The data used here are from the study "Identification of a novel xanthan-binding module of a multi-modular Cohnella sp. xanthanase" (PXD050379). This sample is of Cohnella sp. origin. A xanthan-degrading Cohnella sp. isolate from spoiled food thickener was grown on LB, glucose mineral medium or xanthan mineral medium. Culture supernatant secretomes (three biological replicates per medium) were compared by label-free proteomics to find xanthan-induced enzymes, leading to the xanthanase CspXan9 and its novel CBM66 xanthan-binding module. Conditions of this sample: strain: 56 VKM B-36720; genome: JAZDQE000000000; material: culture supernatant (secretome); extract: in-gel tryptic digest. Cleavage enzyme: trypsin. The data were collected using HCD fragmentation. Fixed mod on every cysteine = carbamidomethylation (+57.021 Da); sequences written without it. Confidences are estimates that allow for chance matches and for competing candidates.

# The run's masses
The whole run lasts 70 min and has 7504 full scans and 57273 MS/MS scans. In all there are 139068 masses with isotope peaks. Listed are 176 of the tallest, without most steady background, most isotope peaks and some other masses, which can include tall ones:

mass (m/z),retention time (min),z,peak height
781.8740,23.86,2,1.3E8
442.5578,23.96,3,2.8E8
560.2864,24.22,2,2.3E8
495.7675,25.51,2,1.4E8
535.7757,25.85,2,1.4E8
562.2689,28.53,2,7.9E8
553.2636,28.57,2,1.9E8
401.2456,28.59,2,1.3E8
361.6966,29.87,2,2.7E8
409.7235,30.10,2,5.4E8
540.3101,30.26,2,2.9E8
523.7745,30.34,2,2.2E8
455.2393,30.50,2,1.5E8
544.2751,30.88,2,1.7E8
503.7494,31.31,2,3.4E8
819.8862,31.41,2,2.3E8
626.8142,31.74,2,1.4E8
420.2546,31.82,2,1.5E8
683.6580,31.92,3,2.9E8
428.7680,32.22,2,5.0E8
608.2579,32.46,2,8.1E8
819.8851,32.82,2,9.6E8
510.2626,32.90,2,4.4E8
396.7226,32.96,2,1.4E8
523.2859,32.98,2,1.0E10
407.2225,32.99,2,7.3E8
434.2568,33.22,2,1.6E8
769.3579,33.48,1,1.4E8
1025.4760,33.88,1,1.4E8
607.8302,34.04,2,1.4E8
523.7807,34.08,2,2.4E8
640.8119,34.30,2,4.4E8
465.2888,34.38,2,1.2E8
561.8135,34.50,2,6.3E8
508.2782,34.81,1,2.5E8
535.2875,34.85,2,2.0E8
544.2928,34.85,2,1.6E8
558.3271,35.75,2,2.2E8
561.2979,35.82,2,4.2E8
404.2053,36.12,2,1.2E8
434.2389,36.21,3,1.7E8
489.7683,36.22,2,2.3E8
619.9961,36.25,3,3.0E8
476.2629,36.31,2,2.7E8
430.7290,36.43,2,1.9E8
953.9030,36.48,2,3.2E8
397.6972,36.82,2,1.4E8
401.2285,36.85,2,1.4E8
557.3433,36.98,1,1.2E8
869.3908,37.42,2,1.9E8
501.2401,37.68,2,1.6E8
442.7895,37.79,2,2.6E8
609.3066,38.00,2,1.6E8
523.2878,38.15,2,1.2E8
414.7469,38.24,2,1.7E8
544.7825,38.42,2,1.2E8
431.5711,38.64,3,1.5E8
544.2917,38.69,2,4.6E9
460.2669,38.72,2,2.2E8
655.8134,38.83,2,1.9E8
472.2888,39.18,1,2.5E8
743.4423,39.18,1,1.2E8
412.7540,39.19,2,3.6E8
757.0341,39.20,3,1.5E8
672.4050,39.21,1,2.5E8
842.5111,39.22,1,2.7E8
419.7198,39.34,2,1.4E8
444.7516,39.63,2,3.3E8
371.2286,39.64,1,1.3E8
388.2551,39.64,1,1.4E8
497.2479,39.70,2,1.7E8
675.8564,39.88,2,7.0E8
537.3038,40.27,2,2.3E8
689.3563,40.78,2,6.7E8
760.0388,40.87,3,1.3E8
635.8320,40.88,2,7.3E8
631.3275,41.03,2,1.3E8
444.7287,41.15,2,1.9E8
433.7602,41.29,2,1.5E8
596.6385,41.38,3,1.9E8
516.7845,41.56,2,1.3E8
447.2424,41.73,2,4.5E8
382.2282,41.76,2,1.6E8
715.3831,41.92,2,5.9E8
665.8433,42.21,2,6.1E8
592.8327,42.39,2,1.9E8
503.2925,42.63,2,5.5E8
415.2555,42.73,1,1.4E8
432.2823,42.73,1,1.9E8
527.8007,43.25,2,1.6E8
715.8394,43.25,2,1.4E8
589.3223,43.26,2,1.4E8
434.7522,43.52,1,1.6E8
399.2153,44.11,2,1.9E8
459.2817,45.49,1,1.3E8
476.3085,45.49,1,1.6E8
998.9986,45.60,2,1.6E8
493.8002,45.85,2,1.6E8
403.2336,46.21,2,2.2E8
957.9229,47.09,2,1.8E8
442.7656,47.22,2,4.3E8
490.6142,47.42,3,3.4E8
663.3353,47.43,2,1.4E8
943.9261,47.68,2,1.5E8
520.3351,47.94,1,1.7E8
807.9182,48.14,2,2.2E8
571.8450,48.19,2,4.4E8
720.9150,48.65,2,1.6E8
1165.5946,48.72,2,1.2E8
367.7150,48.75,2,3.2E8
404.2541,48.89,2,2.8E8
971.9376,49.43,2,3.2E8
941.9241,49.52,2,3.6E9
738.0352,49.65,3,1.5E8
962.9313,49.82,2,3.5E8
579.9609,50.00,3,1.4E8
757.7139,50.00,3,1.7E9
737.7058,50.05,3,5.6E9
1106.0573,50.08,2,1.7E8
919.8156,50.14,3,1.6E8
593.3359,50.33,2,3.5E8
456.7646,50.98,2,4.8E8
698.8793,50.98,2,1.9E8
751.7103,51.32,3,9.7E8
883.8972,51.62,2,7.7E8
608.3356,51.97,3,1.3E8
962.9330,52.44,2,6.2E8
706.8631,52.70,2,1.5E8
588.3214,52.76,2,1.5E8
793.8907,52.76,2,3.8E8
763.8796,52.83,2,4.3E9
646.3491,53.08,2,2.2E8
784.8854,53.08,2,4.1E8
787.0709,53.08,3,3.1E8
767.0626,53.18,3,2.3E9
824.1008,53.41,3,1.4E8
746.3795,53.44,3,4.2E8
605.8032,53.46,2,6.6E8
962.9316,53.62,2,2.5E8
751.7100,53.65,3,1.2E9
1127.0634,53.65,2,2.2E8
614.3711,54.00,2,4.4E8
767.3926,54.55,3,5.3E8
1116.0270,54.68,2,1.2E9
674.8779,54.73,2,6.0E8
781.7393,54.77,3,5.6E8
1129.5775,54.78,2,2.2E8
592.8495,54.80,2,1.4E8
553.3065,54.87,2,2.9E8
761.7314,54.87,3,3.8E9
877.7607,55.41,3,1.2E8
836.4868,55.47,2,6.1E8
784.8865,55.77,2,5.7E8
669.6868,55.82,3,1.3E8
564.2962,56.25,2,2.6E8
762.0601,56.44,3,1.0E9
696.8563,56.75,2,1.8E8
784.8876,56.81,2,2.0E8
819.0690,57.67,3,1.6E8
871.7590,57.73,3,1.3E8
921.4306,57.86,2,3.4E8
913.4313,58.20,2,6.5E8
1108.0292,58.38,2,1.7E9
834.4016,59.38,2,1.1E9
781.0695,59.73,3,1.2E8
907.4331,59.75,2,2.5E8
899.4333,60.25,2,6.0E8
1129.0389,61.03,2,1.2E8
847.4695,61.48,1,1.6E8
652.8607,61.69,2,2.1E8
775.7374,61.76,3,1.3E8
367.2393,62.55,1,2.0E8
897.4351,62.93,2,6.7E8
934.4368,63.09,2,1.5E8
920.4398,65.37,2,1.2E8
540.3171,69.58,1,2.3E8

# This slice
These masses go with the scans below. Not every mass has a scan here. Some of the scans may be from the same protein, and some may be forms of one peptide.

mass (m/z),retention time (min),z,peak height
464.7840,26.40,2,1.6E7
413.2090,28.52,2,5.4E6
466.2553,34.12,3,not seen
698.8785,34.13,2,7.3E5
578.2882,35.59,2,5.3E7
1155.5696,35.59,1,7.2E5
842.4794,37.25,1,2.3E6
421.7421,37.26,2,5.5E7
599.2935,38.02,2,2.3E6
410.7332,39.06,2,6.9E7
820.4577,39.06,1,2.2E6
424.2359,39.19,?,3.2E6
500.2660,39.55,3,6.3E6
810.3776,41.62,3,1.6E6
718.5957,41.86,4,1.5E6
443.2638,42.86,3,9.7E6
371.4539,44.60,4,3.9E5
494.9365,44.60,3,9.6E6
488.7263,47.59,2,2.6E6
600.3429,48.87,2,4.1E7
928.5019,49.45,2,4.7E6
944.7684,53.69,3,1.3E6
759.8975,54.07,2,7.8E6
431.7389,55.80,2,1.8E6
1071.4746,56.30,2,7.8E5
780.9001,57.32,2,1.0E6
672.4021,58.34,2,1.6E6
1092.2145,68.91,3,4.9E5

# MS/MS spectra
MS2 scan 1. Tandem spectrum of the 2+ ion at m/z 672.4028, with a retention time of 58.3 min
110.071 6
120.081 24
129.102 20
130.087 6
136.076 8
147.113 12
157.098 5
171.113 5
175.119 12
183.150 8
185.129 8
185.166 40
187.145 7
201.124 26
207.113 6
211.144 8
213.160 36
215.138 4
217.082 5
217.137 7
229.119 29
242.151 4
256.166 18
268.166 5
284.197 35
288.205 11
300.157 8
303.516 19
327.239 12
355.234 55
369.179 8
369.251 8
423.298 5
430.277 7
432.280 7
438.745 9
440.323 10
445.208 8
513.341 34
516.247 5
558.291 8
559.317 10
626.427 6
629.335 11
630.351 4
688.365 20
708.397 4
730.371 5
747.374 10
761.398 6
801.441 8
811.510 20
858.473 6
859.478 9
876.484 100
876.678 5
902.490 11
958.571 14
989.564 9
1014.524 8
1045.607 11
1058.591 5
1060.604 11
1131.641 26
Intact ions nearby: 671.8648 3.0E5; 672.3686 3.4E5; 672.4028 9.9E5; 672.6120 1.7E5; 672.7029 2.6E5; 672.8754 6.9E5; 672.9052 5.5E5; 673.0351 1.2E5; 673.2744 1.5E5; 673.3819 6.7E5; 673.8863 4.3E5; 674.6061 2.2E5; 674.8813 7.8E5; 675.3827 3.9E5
Top hit: no confident match

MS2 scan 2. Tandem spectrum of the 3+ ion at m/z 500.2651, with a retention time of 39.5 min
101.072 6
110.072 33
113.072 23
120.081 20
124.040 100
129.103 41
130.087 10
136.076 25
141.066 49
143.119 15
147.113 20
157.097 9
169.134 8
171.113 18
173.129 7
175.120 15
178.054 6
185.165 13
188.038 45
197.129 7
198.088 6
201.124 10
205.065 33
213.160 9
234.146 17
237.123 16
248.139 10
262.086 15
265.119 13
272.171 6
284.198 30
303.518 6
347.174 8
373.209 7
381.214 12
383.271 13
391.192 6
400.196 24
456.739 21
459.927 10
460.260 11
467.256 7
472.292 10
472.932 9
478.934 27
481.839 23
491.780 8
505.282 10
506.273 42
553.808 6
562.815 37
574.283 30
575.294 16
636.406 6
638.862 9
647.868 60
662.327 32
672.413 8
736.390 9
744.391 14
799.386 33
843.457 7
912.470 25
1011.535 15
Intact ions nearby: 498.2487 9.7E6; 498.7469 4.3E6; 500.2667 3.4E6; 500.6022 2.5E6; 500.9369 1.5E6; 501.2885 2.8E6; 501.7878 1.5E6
Top hit: GM(ox)GLIVLHSGHFSK
Match confidence: 90%
Alternatives: -
Source protein: ThuA domain-containing protein (KB449_17660, A0ABT6TKL2, Cohnella hashimotonis)
Identified fragments: 110.072 immonium H, 120.081 immonium F, 129.103 y1-H2O, 130.087 y1-NH3, 141.066 b2-CH4SO, 143.119 internal GL-CO, 147.113 y1, 171.113 internal GL, 185.165 internal IV-CO, 198.088 b3-CH4SO, 205.065 b2, 213.160 internal IV, 234.146 y2, 262.086 b3, 284.198 internal GLI, 381.214 y3, 391.192 y7-H2O 2+, 400.196 y7 2+, 456.739 y8 2+, 478.934 precursor-CH4SO 3+, 506.273 y9 2+, 553.808 y10-H2O 2+, 562.815 y10 2+, 575.294 y5, 636.406 b7-CH4SO, 638.862 y12-H2O 2+, 647.868 y12 2+, 662.327 y6, 799.386 y7, 912.470 y8, 1011.535 y9

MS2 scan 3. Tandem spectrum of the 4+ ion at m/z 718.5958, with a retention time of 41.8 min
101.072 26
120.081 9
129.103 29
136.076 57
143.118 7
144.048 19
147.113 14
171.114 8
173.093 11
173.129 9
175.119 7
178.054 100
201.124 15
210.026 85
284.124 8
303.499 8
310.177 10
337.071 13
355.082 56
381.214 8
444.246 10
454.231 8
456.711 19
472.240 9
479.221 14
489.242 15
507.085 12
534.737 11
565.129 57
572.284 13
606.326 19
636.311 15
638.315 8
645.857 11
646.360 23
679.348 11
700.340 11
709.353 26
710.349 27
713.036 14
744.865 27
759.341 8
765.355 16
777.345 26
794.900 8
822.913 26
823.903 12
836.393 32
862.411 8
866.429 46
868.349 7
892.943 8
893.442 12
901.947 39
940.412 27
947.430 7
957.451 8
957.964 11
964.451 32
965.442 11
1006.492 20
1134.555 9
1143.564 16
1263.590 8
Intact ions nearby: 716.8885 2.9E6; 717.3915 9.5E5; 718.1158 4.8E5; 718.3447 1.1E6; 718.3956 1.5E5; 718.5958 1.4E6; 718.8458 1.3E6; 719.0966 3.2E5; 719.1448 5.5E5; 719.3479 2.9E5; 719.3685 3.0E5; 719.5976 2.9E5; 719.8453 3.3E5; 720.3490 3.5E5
Top hit: LSDKMDSYQGSGVMTLHTGQQPQAYK isolated at M+1
Match confidence: 90%
Alternatives: -
Source protein: Outer membrane lipoprotein carrier protein LolA (KB449_20675, A0ABT6TL09, Cohnella hashimotonis)
Identified fragments: 101.072 immonium Q, 129.103 y1-H2O, 136.076 immonium Y, 147.113 y1, 173.129 a2, 201.124 b2, 310.177 y2, 381.214 y3, 444.246 b4, 534.737 b9 2+, 606.326 y5, 759.341 b7-H2O, 777.345 b7, 892.943 y17-H2O 2+, 893.442 y17-NH3 2+, 901.947 y17 2+, 940.412 b8, 957.451 precursor 3+

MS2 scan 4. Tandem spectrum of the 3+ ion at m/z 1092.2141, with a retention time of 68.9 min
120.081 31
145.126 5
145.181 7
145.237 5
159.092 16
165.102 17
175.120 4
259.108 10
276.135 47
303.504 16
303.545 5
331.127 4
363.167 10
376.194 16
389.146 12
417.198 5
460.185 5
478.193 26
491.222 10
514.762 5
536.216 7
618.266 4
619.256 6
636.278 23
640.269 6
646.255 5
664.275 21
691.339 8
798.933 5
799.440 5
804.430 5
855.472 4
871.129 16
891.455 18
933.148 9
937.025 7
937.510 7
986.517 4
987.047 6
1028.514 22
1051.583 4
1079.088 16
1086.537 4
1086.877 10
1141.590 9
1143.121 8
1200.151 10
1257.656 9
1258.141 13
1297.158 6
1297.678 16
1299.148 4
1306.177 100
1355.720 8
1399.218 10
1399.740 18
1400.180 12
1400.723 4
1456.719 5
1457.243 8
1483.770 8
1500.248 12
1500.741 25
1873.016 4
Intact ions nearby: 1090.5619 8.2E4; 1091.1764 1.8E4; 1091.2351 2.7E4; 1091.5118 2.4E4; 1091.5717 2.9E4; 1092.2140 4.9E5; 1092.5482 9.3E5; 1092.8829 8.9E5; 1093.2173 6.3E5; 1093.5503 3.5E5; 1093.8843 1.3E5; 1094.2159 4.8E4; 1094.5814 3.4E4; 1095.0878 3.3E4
Top hit: FQSDWPDNQGQVYLLQTLLHSITVDNSR
Match confidence: 99%
Alternatives: -
Source protein: Outer membrane lipoprotein carrier protein LolA (KB449_20675, A0ABT6TL09, Cohnella hashimotonis)
Identified fragments: 120.081 immonium F, 159.092 immonium W, 175.120 y1, 259.108 b2-NH3, 276.135 b2, 331.127 internal QSD, 363.167 b3, 376.194 y3, 389.146 internal SDW, 460.185 b4-H2O, 478.193 b4, 491.222 y4, 514.762 y9 2+, 636.278 a5, 640.269 internal PDNQGQ, 646.255 b5-H2O, 664.275 b5, 691.339 y6, 798.933 y14 2+, 799.440 y14 2+ M+1, 804.430 y7, 855.472 y15 2+, 891.455 y8, 937.025 y16 2+, 1028.514 y9, 1079.088 y19 2+, 1086.537 precursor-NH3 3+, 1086.877 precursor-NH3 3+ M+1, 1141.590 y10, 1143.121 y20 2+, 1200.151 y21 2+, 1257.656 y22 2+, 1297.158 y23-H2O 2+, 1297.678 y23-NH3 2+, 1306.177 y23 2+, 1355.720 y12, 1399.218 y24 2+, 1456.719 y25 2+, 1483.770 y13, 1500.248 y26 2+, 1500.741 y26 2+ M+1, 1873.016 y16

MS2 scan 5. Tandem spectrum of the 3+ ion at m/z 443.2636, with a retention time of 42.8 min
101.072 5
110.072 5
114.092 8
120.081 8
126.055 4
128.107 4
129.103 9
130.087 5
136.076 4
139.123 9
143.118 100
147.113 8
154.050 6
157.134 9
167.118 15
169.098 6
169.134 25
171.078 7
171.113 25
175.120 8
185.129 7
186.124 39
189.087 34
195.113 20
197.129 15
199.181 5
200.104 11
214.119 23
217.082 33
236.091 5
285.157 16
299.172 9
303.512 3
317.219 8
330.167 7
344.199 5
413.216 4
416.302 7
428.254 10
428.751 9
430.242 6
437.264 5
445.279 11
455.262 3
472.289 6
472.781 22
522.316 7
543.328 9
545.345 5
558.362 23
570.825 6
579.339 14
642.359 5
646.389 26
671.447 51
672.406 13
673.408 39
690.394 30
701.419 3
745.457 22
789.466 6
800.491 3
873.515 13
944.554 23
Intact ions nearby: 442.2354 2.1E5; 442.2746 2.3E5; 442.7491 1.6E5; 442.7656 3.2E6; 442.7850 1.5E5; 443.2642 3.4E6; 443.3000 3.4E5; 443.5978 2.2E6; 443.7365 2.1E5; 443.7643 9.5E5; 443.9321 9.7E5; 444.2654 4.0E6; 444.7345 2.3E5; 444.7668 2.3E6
Top hit: GLNVAQVTELRK
Match confidence: 99%
Alternatives: -
Source protein: Large ribosomal subunit protein uL10 (rplJ, A0ABT6T960, Cohnella hashimotonis)
Identified fragments: 101.072 immonium Q, 129.103 y1-H2O, 130.087 y1-NH3, 143.118 a2, 147.113 y1, 171.113 b2, 285.157 b3, 299.172 internal VAQ, 330.167 internal VTE, 413.216 internal NVAQ, 416.302 y3, 428.254 y7-H2O 2+, 428.751 y7-NH3 2+, 437.264 y7 2+, 455.262 b5, 472.781 y8 2+, 522.316 y9 2+, 545.345 y4, 570.825 y10-NH3 2+, 579.339 y10 2+, 646.389 y5, 745.457 y6, 873.515 y7, 944.554 y8

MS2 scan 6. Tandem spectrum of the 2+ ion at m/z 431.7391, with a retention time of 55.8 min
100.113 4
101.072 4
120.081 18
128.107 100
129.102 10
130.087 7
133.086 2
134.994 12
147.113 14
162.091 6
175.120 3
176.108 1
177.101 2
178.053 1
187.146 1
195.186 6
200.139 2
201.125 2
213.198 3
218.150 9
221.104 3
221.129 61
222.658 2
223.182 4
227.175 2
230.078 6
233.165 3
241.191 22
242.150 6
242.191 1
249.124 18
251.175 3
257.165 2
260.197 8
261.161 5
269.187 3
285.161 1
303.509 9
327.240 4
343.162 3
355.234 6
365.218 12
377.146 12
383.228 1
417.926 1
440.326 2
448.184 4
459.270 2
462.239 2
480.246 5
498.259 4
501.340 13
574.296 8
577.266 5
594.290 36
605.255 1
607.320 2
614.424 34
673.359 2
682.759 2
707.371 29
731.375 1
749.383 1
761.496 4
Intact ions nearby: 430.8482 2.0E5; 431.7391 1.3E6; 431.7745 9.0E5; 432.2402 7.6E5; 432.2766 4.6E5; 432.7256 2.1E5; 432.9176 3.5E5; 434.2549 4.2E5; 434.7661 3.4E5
Top hit: (ac)-ILNDFAK
Match confidence: 85%
Alternatives: -
Source protein: Large ribosomal subunit protein uL10 (rplJ, A0ABT6T960, Cohnella hashimotonis)
Identified fragments: 120.081 immonium F, 128.107 a1, 129.102 y1-H2O, 130.087 y1-NH3, 147.113 y1, 200.139 y2-H2O, 201.125 y2-NH3, 218.150 y2, 230.078 internal ND, 241.191 a2, 251.175 b2-H2O, 269.187 b2, 343.162 internal LND, 355.234 a3, 365.218 y3, 377.146 internal NDF, 383.228 b3, 448.184 internal NDFA, 462.239 y4-H2O, 480.246 y4, 498.259 b4, 577.266 y5-NH3, 594.290 y5, 707.371 y6

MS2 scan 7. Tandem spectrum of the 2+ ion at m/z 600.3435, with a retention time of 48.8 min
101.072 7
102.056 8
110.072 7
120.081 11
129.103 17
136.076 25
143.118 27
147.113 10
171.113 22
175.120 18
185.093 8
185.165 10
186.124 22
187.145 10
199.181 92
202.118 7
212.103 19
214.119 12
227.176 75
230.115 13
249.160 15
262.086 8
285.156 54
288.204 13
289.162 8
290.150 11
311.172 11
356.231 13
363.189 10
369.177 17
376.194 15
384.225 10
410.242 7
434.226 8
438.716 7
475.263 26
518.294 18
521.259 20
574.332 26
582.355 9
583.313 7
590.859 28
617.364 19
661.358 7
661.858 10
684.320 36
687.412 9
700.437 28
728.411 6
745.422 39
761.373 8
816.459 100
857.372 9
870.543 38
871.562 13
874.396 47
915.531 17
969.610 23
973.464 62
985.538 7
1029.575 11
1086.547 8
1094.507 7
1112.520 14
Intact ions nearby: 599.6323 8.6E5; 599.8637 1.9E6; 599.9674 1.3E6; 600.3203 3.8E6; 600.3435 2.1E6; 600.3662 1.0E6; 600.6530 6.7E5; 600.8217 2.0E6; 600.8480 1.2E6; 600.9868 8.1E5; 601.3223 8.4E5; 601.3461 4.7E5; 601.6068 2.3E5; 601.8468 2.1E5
Compared with scan 5, the neutral mass is about 128.10 Da lighter. Recurring here: scan 5's b2 and b3. Moved by the same mass: scan 5's y3 to 288.204 (y2 here), y5 to 518.294 (y4 here), y6 to 617.364 (y5 here), y7 to 745.422 (y6 here), y8 to 816.459 (y7 here).
Top hit: GLNVAQVTELR
Match confidence: 99%
Alternatives: -
Source protein: Large ribosomal subunit protein uL10 (rplJ, A0ABT6T960, Cohnella hashimotonis)
Identified fragments: 101.072 immonium Q, 102.056 immonium E, 143.118 a2, 171.113 b2, 175.120 y1, 285.156 b3, 288.204 y2, 356.231 a4, 384.225 b4, 518.294 y4, 617.364 y5, 745.422 y6, 816.459 y7, 915.531 y8, 1029.575 y9

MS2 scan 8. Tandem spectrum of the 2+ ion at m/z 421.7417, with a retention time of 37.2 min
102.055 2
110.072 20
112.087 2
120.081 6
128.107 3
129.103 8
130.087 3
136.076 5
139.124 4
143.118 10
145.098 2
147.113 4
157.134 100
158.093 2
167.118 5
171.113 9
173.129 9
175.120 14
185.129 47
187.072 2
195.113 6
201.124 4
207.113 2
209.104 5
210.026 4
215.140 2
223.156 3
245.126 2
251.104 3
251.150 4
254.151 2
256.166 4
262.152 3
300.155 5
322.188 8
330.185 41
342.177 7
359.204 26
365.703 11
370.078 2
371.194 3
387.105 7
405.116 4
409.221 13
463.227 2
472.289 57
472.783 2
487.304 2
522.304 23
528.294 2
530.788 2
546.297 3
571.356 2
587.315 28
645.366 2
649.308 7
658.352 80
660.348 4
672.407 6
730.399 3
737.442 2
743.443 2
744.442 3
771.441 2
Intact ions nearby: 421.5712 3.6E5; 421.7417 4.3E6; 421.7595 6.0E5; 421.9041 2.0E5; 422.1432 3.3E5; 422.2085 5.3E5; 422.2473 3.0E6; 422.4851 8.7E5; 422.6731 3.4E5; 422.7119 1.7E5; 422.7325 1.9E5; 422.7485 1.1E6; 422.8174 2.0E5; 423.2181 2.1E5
Top hit: ALADLPSR
Match confidence: 99%
Alternatives: -
Source protein: Large ribosomal subunit protein uL10 (rplJ, A0ABT6T960, Cohnella hashimotonis)
Identified fragments: 112.087 immonium R-NH3, 157.134 a2, 158.093 y1-NH3, 167.118 b2-H2O, 175.120 y1, 185.129 b2, 187.072 internal AD, 245.126 y2-NH3, 256.166 b3, 262.152 y2, 300.155 internal LAD, 342.177 y3-NH3, 359.204 y3, 371.194 b4, 472.289 y4, 587.315 y5, 658.352 y6, 771.441 y7

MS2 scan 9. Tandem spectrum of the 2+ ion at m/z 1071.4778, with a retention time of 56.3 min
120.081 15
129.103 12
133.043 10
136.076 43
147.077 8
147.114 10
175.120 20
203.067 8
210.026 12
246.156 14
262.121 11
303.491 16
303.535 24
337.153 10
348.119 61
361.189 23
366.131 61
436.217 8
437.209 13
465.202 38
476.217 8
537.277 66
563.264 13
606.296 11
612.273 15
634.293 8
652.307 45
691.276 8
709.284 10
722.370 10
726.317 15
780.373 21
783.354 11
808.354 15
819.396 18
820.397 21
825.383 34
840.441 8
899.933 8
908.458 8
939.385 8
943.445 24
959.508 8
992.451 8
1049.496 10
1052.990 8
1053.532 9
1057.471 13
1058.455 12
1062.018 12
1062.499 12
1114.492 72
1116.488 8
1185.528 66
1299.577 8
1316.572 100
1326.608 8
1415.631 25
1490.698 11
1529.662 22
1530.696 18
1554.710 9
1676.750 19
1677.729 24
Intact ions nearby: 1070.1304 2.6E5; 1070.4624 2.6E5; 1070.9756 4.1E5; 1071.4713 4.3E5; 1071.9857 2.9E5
Top hit: DSYVFNVMAGNYQN(deam)GSFAR isolated at M+1
Match confidence: 90%
Alternatives: -
Source protein: Outer membrane lipoprotein carrier protein LolA (KB449_20675, A0ABT6TL09, Cohnella hashimotonis)
Identified fragments: 120.081 immonium F, 136.076 immonium Y, 175.120 y1, 203.067 b2, 246.156 y2, 262.121 internal FN, 348.119 b3-H2O, 361.189 internal VFN, 366.131 b3, 465.202 b4, 537.277 y5, 612.273 b5, 634.293 y6-H2O, 652.307 y6, 709.284 b6-NH3, 726.317 b6, 780.373 y7, 808.354 b7-NH3, 825.383 b7, 939.385 b8-NH3, 1057.471 y9, 1114.492 y10, 1185.528 y11, 1316.572 y12, 1415.631 y13, 1529.662 y14, 1676.750 y15

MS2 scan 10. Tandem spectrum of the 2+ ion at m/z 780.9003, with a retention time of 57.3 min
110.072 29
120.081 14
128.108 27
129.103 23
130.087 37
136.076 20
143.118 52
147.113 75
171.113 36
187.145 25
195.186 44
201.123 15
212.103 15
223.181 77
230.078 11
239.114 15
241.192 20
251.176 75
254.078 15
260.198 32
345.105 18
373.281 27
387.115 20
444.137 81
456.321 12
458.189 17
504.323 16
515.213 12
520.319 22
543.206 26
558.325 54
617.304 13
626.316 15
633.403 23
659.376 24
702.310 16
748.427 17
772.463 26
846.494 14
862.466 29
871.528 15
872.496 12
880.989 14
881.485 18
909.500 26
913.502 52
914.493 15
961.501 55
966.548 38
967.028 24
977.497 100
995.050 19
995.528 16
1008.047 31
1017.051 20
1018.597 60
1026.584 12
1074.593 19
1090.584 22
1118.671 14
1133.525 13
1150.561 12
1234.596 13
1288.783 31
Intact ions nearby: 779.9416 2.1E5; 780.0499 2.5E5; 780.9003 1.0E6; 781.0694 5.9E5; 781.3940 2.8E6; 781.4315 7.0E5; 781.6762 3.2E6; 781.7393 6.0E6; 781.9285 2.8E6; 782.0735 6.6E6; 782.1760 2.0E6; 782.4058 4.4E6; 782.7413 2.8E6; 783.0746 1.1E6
Top hit: (ac)-NDDGVFVLTPSLNK
Match confidence: 60%
Alternatives: -
Source protein: Outer membrane lipoprotein carrier protein LolA (KB449_20675, A0ABT6TL09, Cohnella hashimotonis), if the peptide is right
Identified fragments: 120.081 immonium F, 129.103 y1-H2O, 130.087 y1-NH3, 147.113 y1, 254.078 b2-H2O, 387.115 b3, 444.137 b4, 515.213 a5, 543.206 b5, 558.325 y5, 659.376 y6, 772.463 y7, 871.528 y8, 1018.597 y9

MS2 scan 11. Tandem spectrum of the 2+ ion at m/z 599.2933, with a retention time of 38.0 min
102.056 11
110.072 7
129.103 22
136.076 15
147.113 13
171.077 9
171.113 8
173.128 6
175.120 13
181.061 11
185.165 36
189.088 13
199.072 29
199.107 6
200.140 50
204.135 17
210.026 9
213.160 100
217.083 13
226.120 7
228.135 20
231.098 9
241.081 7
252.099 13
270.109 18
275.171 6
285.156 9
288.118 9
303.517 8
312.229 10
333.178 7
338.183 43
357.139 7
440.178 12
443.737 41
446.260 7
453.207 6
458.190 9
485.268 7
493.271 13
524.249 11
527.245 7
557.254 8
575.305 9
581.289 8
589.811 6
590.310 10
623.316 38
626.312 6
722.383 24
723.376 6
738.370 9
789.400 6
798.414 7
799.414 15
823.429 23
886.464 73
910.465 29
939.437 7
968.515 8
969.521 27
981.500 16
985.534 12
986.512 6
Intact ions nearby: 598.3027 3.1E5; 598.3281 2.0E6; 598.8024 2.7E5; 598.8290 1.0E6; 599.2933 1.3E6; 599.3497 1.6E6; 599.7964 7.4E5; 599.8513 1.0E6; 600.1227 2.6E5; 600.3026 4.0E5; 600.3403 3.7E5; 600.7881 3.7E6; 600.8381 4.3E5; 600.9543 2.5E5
Top hit: (ac)-SSASTVVADYR
Match confidence: 80%
Alternatives: -
Source protein: Large ribosomal subunit protein uL10 (rplJ, A0ABT6T960, Cohnella hashimotonis), if the peptide is right
Identified fragments: 102.056 a1, 136.076 immonium Y, 175.120 y1, 189.088 a2, 199.072 b2-H2O, 217.083 b2, 270.109 b3-H2O, 288.118 b3, 338.183 y2, 357.139 b4-H2O, 453.207 y3, 458.190 b5-H2O, 524.249 y4, 557.254 b6-H2O, 623.316 y5, 722.383 y6, 823.429 y7, 910.465 y8, 981.500 y9

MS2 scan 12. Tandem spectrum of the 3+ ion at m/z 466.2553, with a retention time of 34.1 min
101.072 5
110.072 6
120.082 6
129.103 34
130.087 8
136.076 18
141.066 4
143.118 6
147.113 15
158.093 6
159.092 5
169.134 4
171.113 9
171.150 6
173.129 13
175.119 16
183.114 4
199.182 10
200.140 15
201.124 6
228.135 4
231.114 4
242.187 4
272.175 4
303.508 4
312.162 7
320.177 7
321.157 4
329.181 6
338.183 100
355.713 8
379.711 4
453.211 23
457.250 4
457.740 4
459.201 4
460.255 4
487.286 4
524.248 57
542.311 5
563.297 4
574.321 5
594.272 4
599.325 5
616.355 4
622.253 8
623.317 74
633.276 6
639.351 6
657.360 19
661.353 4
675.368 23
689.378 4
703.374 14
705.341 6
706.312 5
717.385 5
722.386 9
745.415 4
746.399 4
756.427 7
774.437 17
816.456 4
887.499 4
Top hit: LKSSASTVVADYR
Match confidence: 98%
Alternatives: -
Source protein: Large ribosomal subunit protein uL10 (rplJ, A0ABT6T960, Cohnella hashimotonis)
Identified fragments: 136.076 immonium Y, 143.118 internal VA-CO, 158.093 y1-NH3, 171.113 internal VA, 173.129 internal TV-CO, 175.119 y1, 183.114 internal TV-H2O, 201.124 internal TV, 242.187 b2, 312.162 y5 2+, 321.157 y2-NH3, 329.181 b7-H2O 2+, 338.183 y2, 453.211 y3, 460.255 precursor-H2O 3+, 487.286 b5, 524.248 y4, 574.321 b6, 623.317 y5, 657.360 b7-H2O, 675.368 b7, 722.386 y6, 756.427 b8-H2O, 774.437 b8

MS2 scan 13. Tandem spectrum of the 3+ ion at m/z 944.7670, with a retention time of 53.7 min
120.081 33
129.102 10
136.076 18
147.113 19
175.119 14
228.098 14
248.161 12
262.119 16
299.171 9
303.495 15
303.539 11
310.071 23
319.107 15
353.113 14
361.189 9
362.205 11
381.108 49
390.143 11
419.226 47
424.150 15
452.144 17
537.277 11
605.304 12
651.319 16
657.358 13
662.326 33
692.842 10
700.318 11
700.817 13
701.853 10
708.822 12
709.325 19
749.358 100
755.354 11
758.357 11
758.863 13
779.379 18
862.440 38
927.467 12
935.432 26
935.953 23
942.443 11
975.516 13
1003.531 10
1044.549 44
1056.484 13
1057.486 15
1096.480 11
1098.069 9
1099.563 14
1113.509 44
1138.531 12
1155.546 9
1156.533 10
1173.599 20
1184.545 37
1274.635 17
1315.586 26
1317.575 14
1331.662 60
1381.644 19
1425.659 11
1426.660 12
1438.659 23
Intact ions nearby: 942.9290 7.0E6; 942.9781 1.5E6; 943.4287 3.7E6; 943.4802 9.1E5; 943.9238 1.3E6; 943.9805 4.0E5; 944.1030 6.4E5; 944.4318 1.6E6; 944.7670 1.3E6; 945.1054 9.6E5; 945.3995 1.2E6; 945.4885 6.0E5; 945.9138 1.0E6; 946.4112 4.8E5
Top hit: QFAAEKDSYVFN(deam)VM(ox)AGNYQNGSFAR isolated at M+1
Match confidence: 65%
Alternatives: QFAAEKDSYVFNVM(ox)AGNYQNGSFAR isolated at M+2 (20%)
Either deamidation, or the instrument picked a heavier isotope.
Source protein: Outer membrane lipoprotein carrier protein LolA (KB449_20675, A0ABT6TL09, Cohnella hashimotonis)
Identified fragments, taking the likeliest candidate: 120.081 immonium F, 136.076 immonium Y, 175.119 y1, 537.277 y5, 651.319 y6, 779.379 y7, 942.443 y8, 1056.484 y9, 1057.486 y9 M+1, 1096.480 y10-NH3, 1113.509 y10, 1184.545 y11

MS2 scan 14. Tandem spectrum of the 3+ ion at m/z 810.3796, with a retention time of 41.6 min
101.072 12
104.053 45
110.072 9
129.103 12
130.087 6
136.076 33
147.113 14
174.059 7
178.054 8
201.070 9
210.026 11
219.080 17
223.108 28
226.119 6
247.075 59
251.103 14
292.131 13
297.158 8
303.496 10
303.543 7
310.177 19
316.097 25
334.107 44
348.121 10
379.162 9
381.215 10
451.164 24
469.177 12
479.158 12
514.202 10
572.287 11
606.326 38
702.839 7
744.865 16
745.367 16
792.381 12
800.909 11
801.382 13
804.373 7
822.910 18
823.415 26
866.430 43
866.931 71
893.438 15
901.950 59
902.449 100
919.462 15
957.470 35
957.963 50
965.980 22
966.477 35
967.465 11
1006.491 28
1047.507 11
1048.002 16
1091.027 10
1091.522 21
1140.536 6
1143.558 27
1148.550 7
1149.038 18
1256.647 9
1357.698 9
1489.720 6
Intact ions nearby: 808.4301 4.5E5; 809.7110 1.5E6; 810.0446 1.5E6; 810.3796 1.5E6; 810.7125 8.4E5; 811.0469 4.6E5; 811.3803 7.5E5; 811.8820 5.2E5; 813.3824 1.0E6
Top hit: MDSYQGSGVMTLHTGQQPQAYK isolated at M+2
Match confidence: 85%
Alternatives: -
Source protein: Outer membrane lipoprotein carrier protein LolA (KB449_20675, A0ABT6TL09, Cohnella hashimotonis)
Identified fragments: 101.072 immonium Q, 104.053 immonium M, 110.072 immonium H, 129.103 y1-H2O, 130.087 y1-NH3, 136.076 immonium Y, 147.113 y1, 219.080 a2, 223.108 internal SY-CO, 226.119 internal QP, 247.075 b2, 251.103 internal SY, 292.131 internal YQ, 297.158 internal PQA, 310.177 y2, 316.097 b3-H2O, 334.107 b3, 379.162 internal SYQ, 381.215 y3, 479.158 b4-H2O, 606.326 y5, 893.438 y17-NH3 2+, 901.950 y17 2+, 902.449 y8-NH3, 919.462 y8, 957.470 y18-NH3 2+, 965.980 y18 2+, 966.477 y18 2+ M+1, 1047.507 y19 2+, 1048.002 y19 2+ M+1, 1091.027 y20 2+, 1091.522 y20 2+ M+1, 1140.536 y10-NH3, 1148.550 y21 2+

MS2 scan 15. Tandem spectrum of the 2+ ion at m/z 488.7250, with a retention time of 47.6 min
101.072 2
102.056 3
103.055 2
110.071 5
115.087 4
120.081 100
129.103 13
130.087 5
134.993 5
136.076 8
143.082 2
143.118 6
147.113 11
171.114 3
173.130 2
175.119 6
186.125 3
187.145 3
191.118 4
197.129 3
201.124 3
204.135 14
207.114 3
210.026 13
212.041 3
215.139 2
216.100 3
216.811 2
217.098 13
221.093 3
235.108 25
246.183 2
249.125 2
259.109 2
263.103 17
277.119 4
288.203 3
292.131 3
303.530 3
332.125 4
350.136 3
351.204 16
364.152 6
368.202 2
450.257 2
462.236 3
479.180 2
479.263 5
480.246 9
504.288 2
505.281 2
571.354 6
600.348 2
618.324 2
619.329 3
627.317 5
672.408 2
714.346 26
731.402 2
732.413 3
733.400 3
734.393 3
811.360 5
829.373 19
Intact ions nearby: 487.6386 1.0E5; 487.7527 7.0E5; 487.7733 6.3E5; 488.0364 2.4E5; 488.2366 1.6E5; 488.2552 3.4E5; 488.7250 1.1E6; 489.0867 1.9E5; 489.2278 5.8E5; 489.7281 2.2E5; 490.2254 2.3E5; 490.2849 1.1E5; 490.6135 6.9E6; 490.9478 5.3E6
Top hit: FDSFEFGK
Match confidence: 99%
Alternatives: -
Source protein: Outer membrane lipoprotein carrier protein LolA (KB449_20675, A0ABT6TL09, Cohnella hashimotonis)
Identified fragments: 102.056 immonium E, 120.081 immonium F, 129.103 y1-H2O, 130.087 y1-NH3, 147.113 y1, 186.125 y2-H2O, 204.135 y2, 235.108 a2, 249.125 internal FE-CO, 259.109 internal FE-H2O, 263.103 b2, 277.119 internal FE, 332.125 b3-H2O, 350.136 b3, 351.204 y3, 364.152 internal SFE, 462.236 y4-H2O, 479.180 internal DSFE, 480.246 y4, 627.317 y5, 714.346 y6, 811.360 y7-H2O, 829.373 y7

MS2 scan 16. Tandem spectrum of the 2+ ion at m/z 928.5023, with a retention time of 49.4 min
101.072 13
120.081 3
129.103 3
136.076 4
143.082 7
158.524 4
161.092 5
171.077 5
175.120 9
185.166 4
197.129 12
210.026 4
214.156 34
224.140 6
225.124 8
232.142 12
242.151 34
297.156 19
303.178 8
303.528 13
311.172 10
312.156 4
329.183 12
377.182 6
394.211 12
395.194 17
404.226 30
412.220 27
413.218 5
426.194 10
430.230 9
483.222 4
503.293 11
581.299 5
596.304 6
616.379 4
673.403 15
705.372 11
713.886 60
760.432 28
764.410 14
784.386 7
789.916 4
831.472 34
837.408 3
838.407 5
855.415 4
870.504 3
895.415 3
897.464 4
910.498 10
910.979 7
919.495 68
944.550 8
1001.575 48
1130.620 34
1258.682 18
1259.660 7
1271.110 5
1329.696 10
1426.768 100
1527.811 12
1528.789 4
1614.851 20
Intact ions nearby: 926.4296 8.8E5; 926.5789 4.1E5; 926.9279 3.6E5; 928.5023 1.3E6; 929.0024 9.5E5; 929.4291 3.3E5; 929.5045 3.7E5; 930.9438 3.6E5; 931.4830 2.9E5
Top hit: QLSTPAQEGLASGLVTAGR
Match confidence: 99%
Alternatives: -
Source protein: DUF2269 family protein (KB449_06420, A0ABT6TF45, Cohnella hashimotonis)
Identified fragments: 101.072 a1, 175.120 y1, 214.156 a2, 224.140 b2-H2O, 225.124 b2-NH3, 232.142 y2, 242.151 b2, 297.156 internal PAQ, 303.178 y3, 311.172 b3-H2O, 312.156 b3-NH3, 329.183 b3, 404.226 y4, 412.220 b4-H2O, 430.230 b4, 483.222 internal PAQEG, 503.293 y5, 581.299 b6-NH3, 596.304 internal PAQEGL, 616.379 y6, 673.403 y7, 705.372 y15-NH3 2+, 713.886 y15 2+, 760.432 y8, 764.410 y16 2+, 831.472 y9, 837.408 b8-H2O, 838.407 b8-NH3, 855.415 b8, 895.415 b9-NH3, 919.495 precursor-H2O 2+, 944.550 y10, 1001.575 y11, 1130.620 y12, 1258.682 y13, 1329.696 y14, 1426.768 y15, 1527.811 y16, 1614.851 y17

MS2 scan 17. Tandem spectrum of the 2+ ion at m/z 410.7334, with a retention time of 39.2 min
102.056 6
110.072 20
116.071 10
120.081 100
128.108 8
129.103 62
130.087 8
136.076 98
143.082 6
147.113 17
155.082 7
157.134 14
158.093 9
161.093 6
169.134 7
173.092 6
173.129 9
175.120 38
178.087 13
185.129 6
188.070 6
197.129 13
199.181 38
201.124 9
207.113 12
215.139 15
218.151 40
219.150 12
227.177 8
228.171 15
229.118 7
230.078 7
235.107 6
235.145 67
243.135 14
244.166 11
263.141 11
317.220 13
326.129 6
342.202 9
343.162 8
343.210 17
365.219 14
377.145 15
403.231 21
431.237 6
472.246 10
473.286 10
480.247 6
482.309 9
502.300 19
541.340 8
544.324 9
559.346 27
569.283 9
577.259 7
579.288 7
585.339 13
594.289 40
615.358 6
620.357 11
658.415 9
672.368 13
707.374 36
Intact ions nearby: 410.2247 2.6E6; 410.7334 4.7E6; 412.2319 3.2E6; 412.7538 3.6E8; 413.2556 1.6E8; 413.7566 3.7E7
Against scan 6, this peptide measures about 42.01 Da lighter. Recurring here: scan 6's y1, y2, y3, y4, y5 and y6. Moved by the same mass: that scan's b2 to 227.177.
Top hit: ILNDFAK
Match confidence: 99%
Alternatives: -
Source protein: Large ribosomal subunit protein uL10 (rplJ, A0ABT6T960, Cohnella hashimotonis)
Identified fragments: 120.081 immonium F, 129.103 y1-H2O, 130.087 y1-NH3, 147.113 y1, 199.181 a2, 201.124 y2-NH3, 218.151 y2, 227.177 b2, 343.162 internal LND, 365.219 y3, 377.145 internal NDF, 480.247 y4, 577.259 y5-NH3, 594.289 y5, 707.374 y6

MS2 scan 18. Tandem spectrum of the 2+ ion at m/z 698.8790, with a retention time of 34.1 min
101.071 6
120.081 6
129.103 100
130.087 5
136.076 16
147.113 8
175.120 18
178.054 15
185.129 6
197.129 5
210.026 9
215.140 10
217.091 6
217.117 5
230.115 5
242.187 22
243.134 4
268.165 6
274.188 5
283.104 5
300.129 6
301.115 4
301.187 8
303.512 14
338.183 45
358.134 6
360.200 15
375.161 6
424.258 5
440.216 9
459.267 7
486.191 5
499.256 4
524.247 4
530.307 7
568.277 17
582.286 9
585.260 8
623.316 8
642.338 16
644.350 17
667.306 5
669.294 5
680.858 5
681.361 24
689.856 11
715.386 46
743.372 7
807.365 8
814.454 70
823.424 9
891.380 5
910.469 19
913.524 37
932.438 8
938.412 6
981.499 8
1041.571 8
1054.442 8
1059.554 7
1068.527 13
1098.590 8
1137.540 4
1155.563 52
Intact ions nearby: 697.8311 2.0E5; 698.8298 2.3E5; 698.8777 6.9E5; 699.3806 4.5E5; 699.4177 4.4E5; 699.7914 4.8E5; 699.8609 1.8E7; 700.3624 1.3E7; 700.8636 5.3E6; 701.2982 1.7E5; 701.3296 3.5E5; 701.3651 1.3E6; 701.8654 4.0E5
Same neutral mass as scan 12, at another charge and at about the same time. The peaks in common include that scan's b2, y1, y2, y4 and y5.
Top hit: LKSSASTVVADYR
Match confidence: 99%
Alternatives: -
Source protein: Large ribosomal subunit protein uL10 (rplJ, A0ABT6T960, Cohnella hashimotonis)
Identified fragments: 136.076 immonium Y, 175.120 y1, 242.187 b2, 338.183 y2, 524.247 y4, 623.316 y5, 642.338 y12 2+, 823.424 y7, 910.469 y8, 981.499 y9, 1041.571 b11-H2O, 1059.554 b11, 1068.527 y10, 1137.540 y11-H2O, 1155.563 y11

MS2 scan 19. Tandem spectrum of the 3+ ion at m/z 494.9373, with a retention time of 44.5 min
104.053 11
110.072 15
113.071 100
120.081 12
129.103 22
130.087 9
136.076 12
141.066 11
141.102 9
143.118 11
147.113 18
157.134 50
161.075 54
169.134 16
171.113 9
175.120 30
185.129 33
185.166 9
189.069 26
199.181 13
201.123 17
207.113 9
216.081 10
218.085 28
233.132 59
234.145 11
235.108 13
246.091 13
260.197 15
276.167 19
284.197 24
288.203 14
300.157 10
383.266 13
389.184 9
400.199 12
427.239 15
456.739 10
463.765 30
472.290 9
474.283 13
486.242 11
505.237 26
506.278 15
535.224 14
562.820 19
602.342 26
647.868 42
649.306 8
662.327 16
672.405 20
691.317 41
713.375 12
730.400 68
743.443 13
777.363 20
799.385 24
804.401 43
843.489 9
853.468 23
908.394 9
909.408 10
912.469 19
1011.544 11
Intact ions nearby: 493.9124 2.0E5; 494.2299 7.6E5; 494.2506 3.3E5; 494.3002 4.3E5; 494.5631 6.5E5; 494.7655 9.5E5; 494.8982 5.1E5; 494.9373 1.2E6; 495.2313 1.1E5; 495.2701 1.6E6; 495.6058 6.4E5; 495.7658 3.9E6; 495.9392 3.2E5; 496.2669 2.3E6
Compared with scan 2, the neutral mass is about 15.98 Da lighter. Shared peaks include that scan's y7, y7 2+, y8, y8 2+, y9, y9 2+, y10 2+ and y12 2+.
Top hit: GMGLIVLHSGHFSK
Match confidence: 99%
Alternatives: -
Source protein: ThuA domain-containing protein (KB449_17660, A0ABT6TKL2, Cohnella hashimotonis)
Identified fragments: 104.053 immonium M, 110.072 immonium H, 120.081 immonium F, 129.103 y1-H2O, 130.087 y1-NH3, 147.113 y1, 161.075 a2, 189.069 b2, 234.145 y2, 246.091 b3, 284.197 internal GLI, 383.266 internal GLIV, 400.199 y7 2+, 456.739 y8 2+, 506.278 y9 2+, 562.820 y10 2+, 647.868 y12 2+, 662.327 y6, 799.385 y7, 912.469 y8, 1011.544 y9

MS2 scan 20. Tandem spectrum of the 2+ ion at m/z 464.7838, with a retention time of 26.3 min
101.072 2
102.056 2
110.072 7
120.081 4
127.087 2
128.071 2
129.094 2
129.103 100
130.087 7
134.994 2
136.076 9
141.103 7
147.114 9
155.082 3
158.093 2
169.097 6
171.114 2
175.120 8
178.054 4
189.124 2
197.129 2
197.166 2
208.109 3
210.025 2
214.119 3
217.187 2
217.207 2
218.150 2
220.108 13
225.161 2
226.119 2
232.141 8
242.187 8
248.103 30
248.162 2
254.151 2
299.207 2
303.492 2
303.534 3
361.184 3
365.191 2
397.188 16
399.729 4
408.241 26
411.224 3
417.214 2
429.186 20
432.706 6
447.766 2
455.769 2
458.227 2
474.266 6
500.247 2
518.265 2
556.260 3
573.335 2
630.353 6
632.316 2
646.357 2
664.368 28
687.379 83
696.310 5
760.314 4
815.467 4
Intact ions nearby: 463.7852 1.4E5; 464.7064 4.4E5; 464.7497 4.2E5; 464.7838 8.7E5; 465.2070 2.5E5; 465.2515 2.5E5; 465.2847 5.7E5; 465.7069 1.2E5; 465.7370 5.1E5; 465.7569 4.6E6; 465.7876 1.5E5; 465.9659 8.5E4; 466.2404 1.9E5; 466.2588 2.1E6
Top hit: LKGGVIEGR
Match confidence: 99%
Alternatives: -
Source protein: Large ribosomal subunit protein uL10 (rplJ, A0ABT6T960, Cohnella hashimotonis)
Identified fragments: 102.056 immonium E, 158.093 y1-NH3, 175.120 y1, 214.119 internal GGV, 225.161 b2-NH3, 232.141 y2, 242.187 b2, 299.207 b3, 361.184 y3, 399.729 y8-NH3 2+, 408.241 y8 2+, 474.266 y4, 573.335 y5, 630.353 y6, 687.379 y7, 815.467 y8

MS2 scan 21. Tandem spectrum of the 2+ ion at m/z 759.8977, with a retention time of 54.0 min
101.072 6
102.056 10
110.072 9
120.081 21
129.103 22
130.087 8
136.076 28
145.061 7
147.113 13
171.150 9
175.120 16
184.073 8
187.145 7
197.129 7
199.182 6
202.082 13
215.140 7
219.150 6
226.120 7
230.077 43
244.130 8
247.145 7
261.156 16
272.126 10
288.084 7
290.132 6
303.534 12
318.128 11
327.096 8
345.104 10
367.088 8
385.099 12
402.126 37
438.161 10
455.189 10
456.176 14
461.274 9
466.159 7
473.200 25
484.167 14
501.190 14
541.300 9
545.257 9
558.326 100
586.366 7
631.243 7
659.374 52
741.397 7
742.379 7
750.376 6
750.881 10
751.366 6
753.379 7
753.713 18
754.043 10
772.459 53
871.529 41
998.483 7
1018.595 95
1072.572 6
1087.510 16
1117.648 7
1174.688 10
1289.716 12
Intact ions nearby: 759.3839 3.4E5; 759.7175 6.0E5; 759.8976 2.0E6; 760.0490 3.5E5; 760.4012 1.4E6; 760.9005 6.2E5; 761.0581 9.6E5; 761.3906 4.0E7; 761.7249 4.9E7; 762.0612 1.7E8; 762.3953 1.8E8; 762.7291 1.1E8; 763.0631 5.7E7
Top hit: NDDGVFVLTPSLNK
Match confidence: 99%
Alternatives: -
Source protein: Outer membrane lipoprotein carrier protein LolA (KB449_20675, A0ABT6TL09, Cohnella hashimotonis)
Identified fragments: 120.081 immonium F, 129.103 y1-H2O, 130.087 y1-NH3, 147.113 y1, 187.145 internal LT-CO, 197.129 internal LT-H2O, 202.082 a2, 215.140 internal LT, 219.150 internal VF-CO, 230.077 b2, 244.130 y2-NH3, 247.145 internal VF, 261.156 y2, 272.126 internal DGV, 288.084 internal DDG, 327.096 b3-H2O, 345.104 b3, 385.099 b4-NH3, 402.126 b4, 461.274 y4, 473.200 a5, 484.167 b5-NH3, 501.190 b5, 541.300 y5-NH3, 558.326 y5, 631.243 b6-NH3, 659.374 y6, 750.881 precursor-H2O 2+, 772.459 y7, 871.529 y8, 1018.595 y9, 1174.688 y11, 1289.716 y12

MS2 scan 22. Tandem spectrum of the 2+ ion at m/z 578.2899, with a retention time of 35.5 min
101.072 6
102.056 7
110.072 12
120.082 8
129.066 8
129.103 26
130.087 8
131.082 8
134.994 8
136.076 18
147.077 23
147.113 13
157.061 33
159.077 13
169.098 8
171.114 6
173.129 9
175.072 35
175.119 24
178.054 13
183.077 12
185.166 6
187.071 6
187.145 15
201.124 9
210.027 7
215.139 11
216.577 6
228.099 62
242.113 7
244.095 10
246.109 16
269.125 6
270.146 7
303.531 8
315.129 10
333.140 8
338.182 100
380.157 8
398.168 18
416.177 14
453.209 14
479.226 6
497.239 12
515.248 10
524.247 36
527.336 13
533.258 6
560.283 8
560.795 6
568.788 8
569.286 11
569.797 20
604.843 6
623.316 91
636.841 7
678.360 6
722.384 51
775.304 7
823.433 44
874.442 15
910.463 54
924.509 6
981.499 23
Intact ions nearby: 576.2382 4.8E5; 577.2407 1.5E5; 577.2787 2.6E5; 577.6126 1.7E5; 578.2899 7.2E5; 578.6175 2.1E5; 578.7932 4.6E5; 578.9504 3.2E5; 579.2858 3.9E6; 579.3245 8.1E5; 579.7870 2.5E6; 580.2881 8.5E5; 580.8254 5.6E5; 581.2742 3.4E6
Compared with scan 18, the neutral mass is about 241.18 Da lighter. Shared peaks include scan 18's y1, y2, y4, y5, y7, y8 and y9.
Top hit: SSASTVVADYR
Match confidence: 99%
Alternatives: -
Source protein: Large ribosomal subunit protein uL10 (rplJ, A0ABT6T960, Cohnella hashimotonis)
Identified fragments: 131.082 internal SA-CO, 136.076 immonium Y, 147.077 a2, 157.061 b2-H2O, 159.077 internal SA, 171.114 internal VA, 173.129 internal TV-CO, 175.072 b2, 175.119 y1, 187.071 internal AD, 201.124 internal TV, 228.099 b3-H2O, 246.109 b3, 315.129 b4-H2O, 333.140 b4, 338.182 y2, 416.177 b5-H2O, 453.209 y3, 515.248 b6-H2O, 524.247 y4, 533.258 b6, 569.286 precursor-H2O 2+, 623.316 y5, 722.384 y6, 823.433 y7, 910.463 y8, 981.499 y9

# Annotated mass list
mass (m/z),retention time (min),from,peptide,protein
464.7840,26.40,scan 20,LKGGVIEGR,rplJ
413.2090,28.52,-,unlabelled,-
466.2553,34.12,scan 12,LKSSASTVVADYR,rplJ
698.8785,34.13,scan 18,LKSSASTVVADYR,rplJ
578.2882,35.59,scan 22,SSASTVVADYR,rplJ
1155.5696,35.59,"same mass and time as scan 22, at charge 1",SSASTVVADYR,rplJ
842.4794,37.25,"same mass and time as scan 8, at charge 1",ALADLPSR,rplJ
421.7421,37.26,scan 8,ALADLPSR,rplJ
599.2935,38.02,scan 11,(ac)-SSASTVVADYR (uncertain),"rplJ, if the peptide is right"
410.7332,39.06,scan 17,ILNDFAK,rplJ
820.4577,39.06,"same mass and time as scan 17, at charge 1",ILNDFAK,rplJ
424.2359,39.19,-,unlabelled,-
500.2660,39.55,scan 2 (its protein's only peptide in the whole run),GM(ox)GLIVLHSGHFSK,ThuA domain-containing protein (A0ABT6TKL2) (rests on one peptide)
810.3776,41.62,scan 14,MDSYQGSGVMTLHTGQQPQAYK isolated at M+2,Outer membrane lipoprotein carrier protein LolA (A0ABT6TL09)
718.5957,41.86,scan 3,LSDKMDSYQGSGVMTLHTGQQPQAYK isolated at M+1,Outer membrane lipoprotein carrier protein LolA (A0ABT6TL09)
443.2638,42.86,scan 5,GLNVAQVTELRK,rplJ
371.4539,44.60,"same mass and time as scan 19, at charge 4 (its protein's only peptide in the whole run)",GMGLIVLHSGHFSK,ThuA domain-containing protein (A0ABT6TKL2) (rests on one peptide)
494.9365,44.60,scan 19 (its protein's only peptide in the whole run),GMGLIVLHSGHFSK,ThuA domain-containing protein (A0ABT6TKL2) (rests on one peptide)
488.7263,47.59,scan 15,FDSFEFGK,Outer membrane lipoprotein carrier protein LolA (A0ABT6TL09)
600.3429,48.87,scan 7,GLNVAQVTELR,rplJ
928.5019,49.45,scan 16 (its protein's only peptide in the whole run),QLSTPAQEGLASGLVTAGR,DUF2269 family protein (A0ABT6TF45) (rests on one peptide)
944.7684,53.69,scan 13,QFAAEKDSYVFN(deam)VM(ox)AGNYQNGSFAR isolated at M+1 (uncertain),Outer membrane lipoprotein carrier protein LolA (A0ABT6TL09)
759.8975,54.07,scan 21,NDDGVFVLTPSLNK,Outer membrane lipoprotein carrier protein LolA (A0ABT6TL09)
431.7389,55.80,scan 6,(ac)-ILNDFAK,rplJ
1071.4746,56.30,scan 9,DSYVFNVMAGNYQN(deam)GSFAR isolated at M+1,Outer membrane lipoprotein carrier protein LolA (A0ABT6TL09)
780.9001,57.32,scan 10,(ac)-NDDGVFVLTPSLNK (uncertain),"Outer membrane lipoprotein carrier protein LolA (A0ABT6TL09), if the peptide is right"
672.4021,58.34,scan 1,unlabelled,-
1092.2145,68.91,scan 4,FQSDWPDNQGQVYLLQTLLHSITVDNSR,Outer membrane lipoprotein carrier protein LolA (A0ABT6TL09)

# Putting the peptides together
- Scans 3, 4, 9, 13, 14, 15 and 21: 7 peptides of Outer membrane lipoprotein carrier protein LolA (KB449_20675, A0ABT6TL09, Cohnella hashimotonis). These scans cover residues 38-63, 92-105, 109-161 and 191-198 of its 382 residues. Scan 10 may belong here too.
- Scans 5, 6, 7, 8, 12, 17, 18, 20 and 22: 7 peptides of Large ribosomal subunit protein uL10 (rplJ, A0ABT6T960, Cohnella hashimotonis). These scans cover residues 21-45, 97-103, 110-118 and 127-134 of its 167 residues. Scan 11 may belong here too.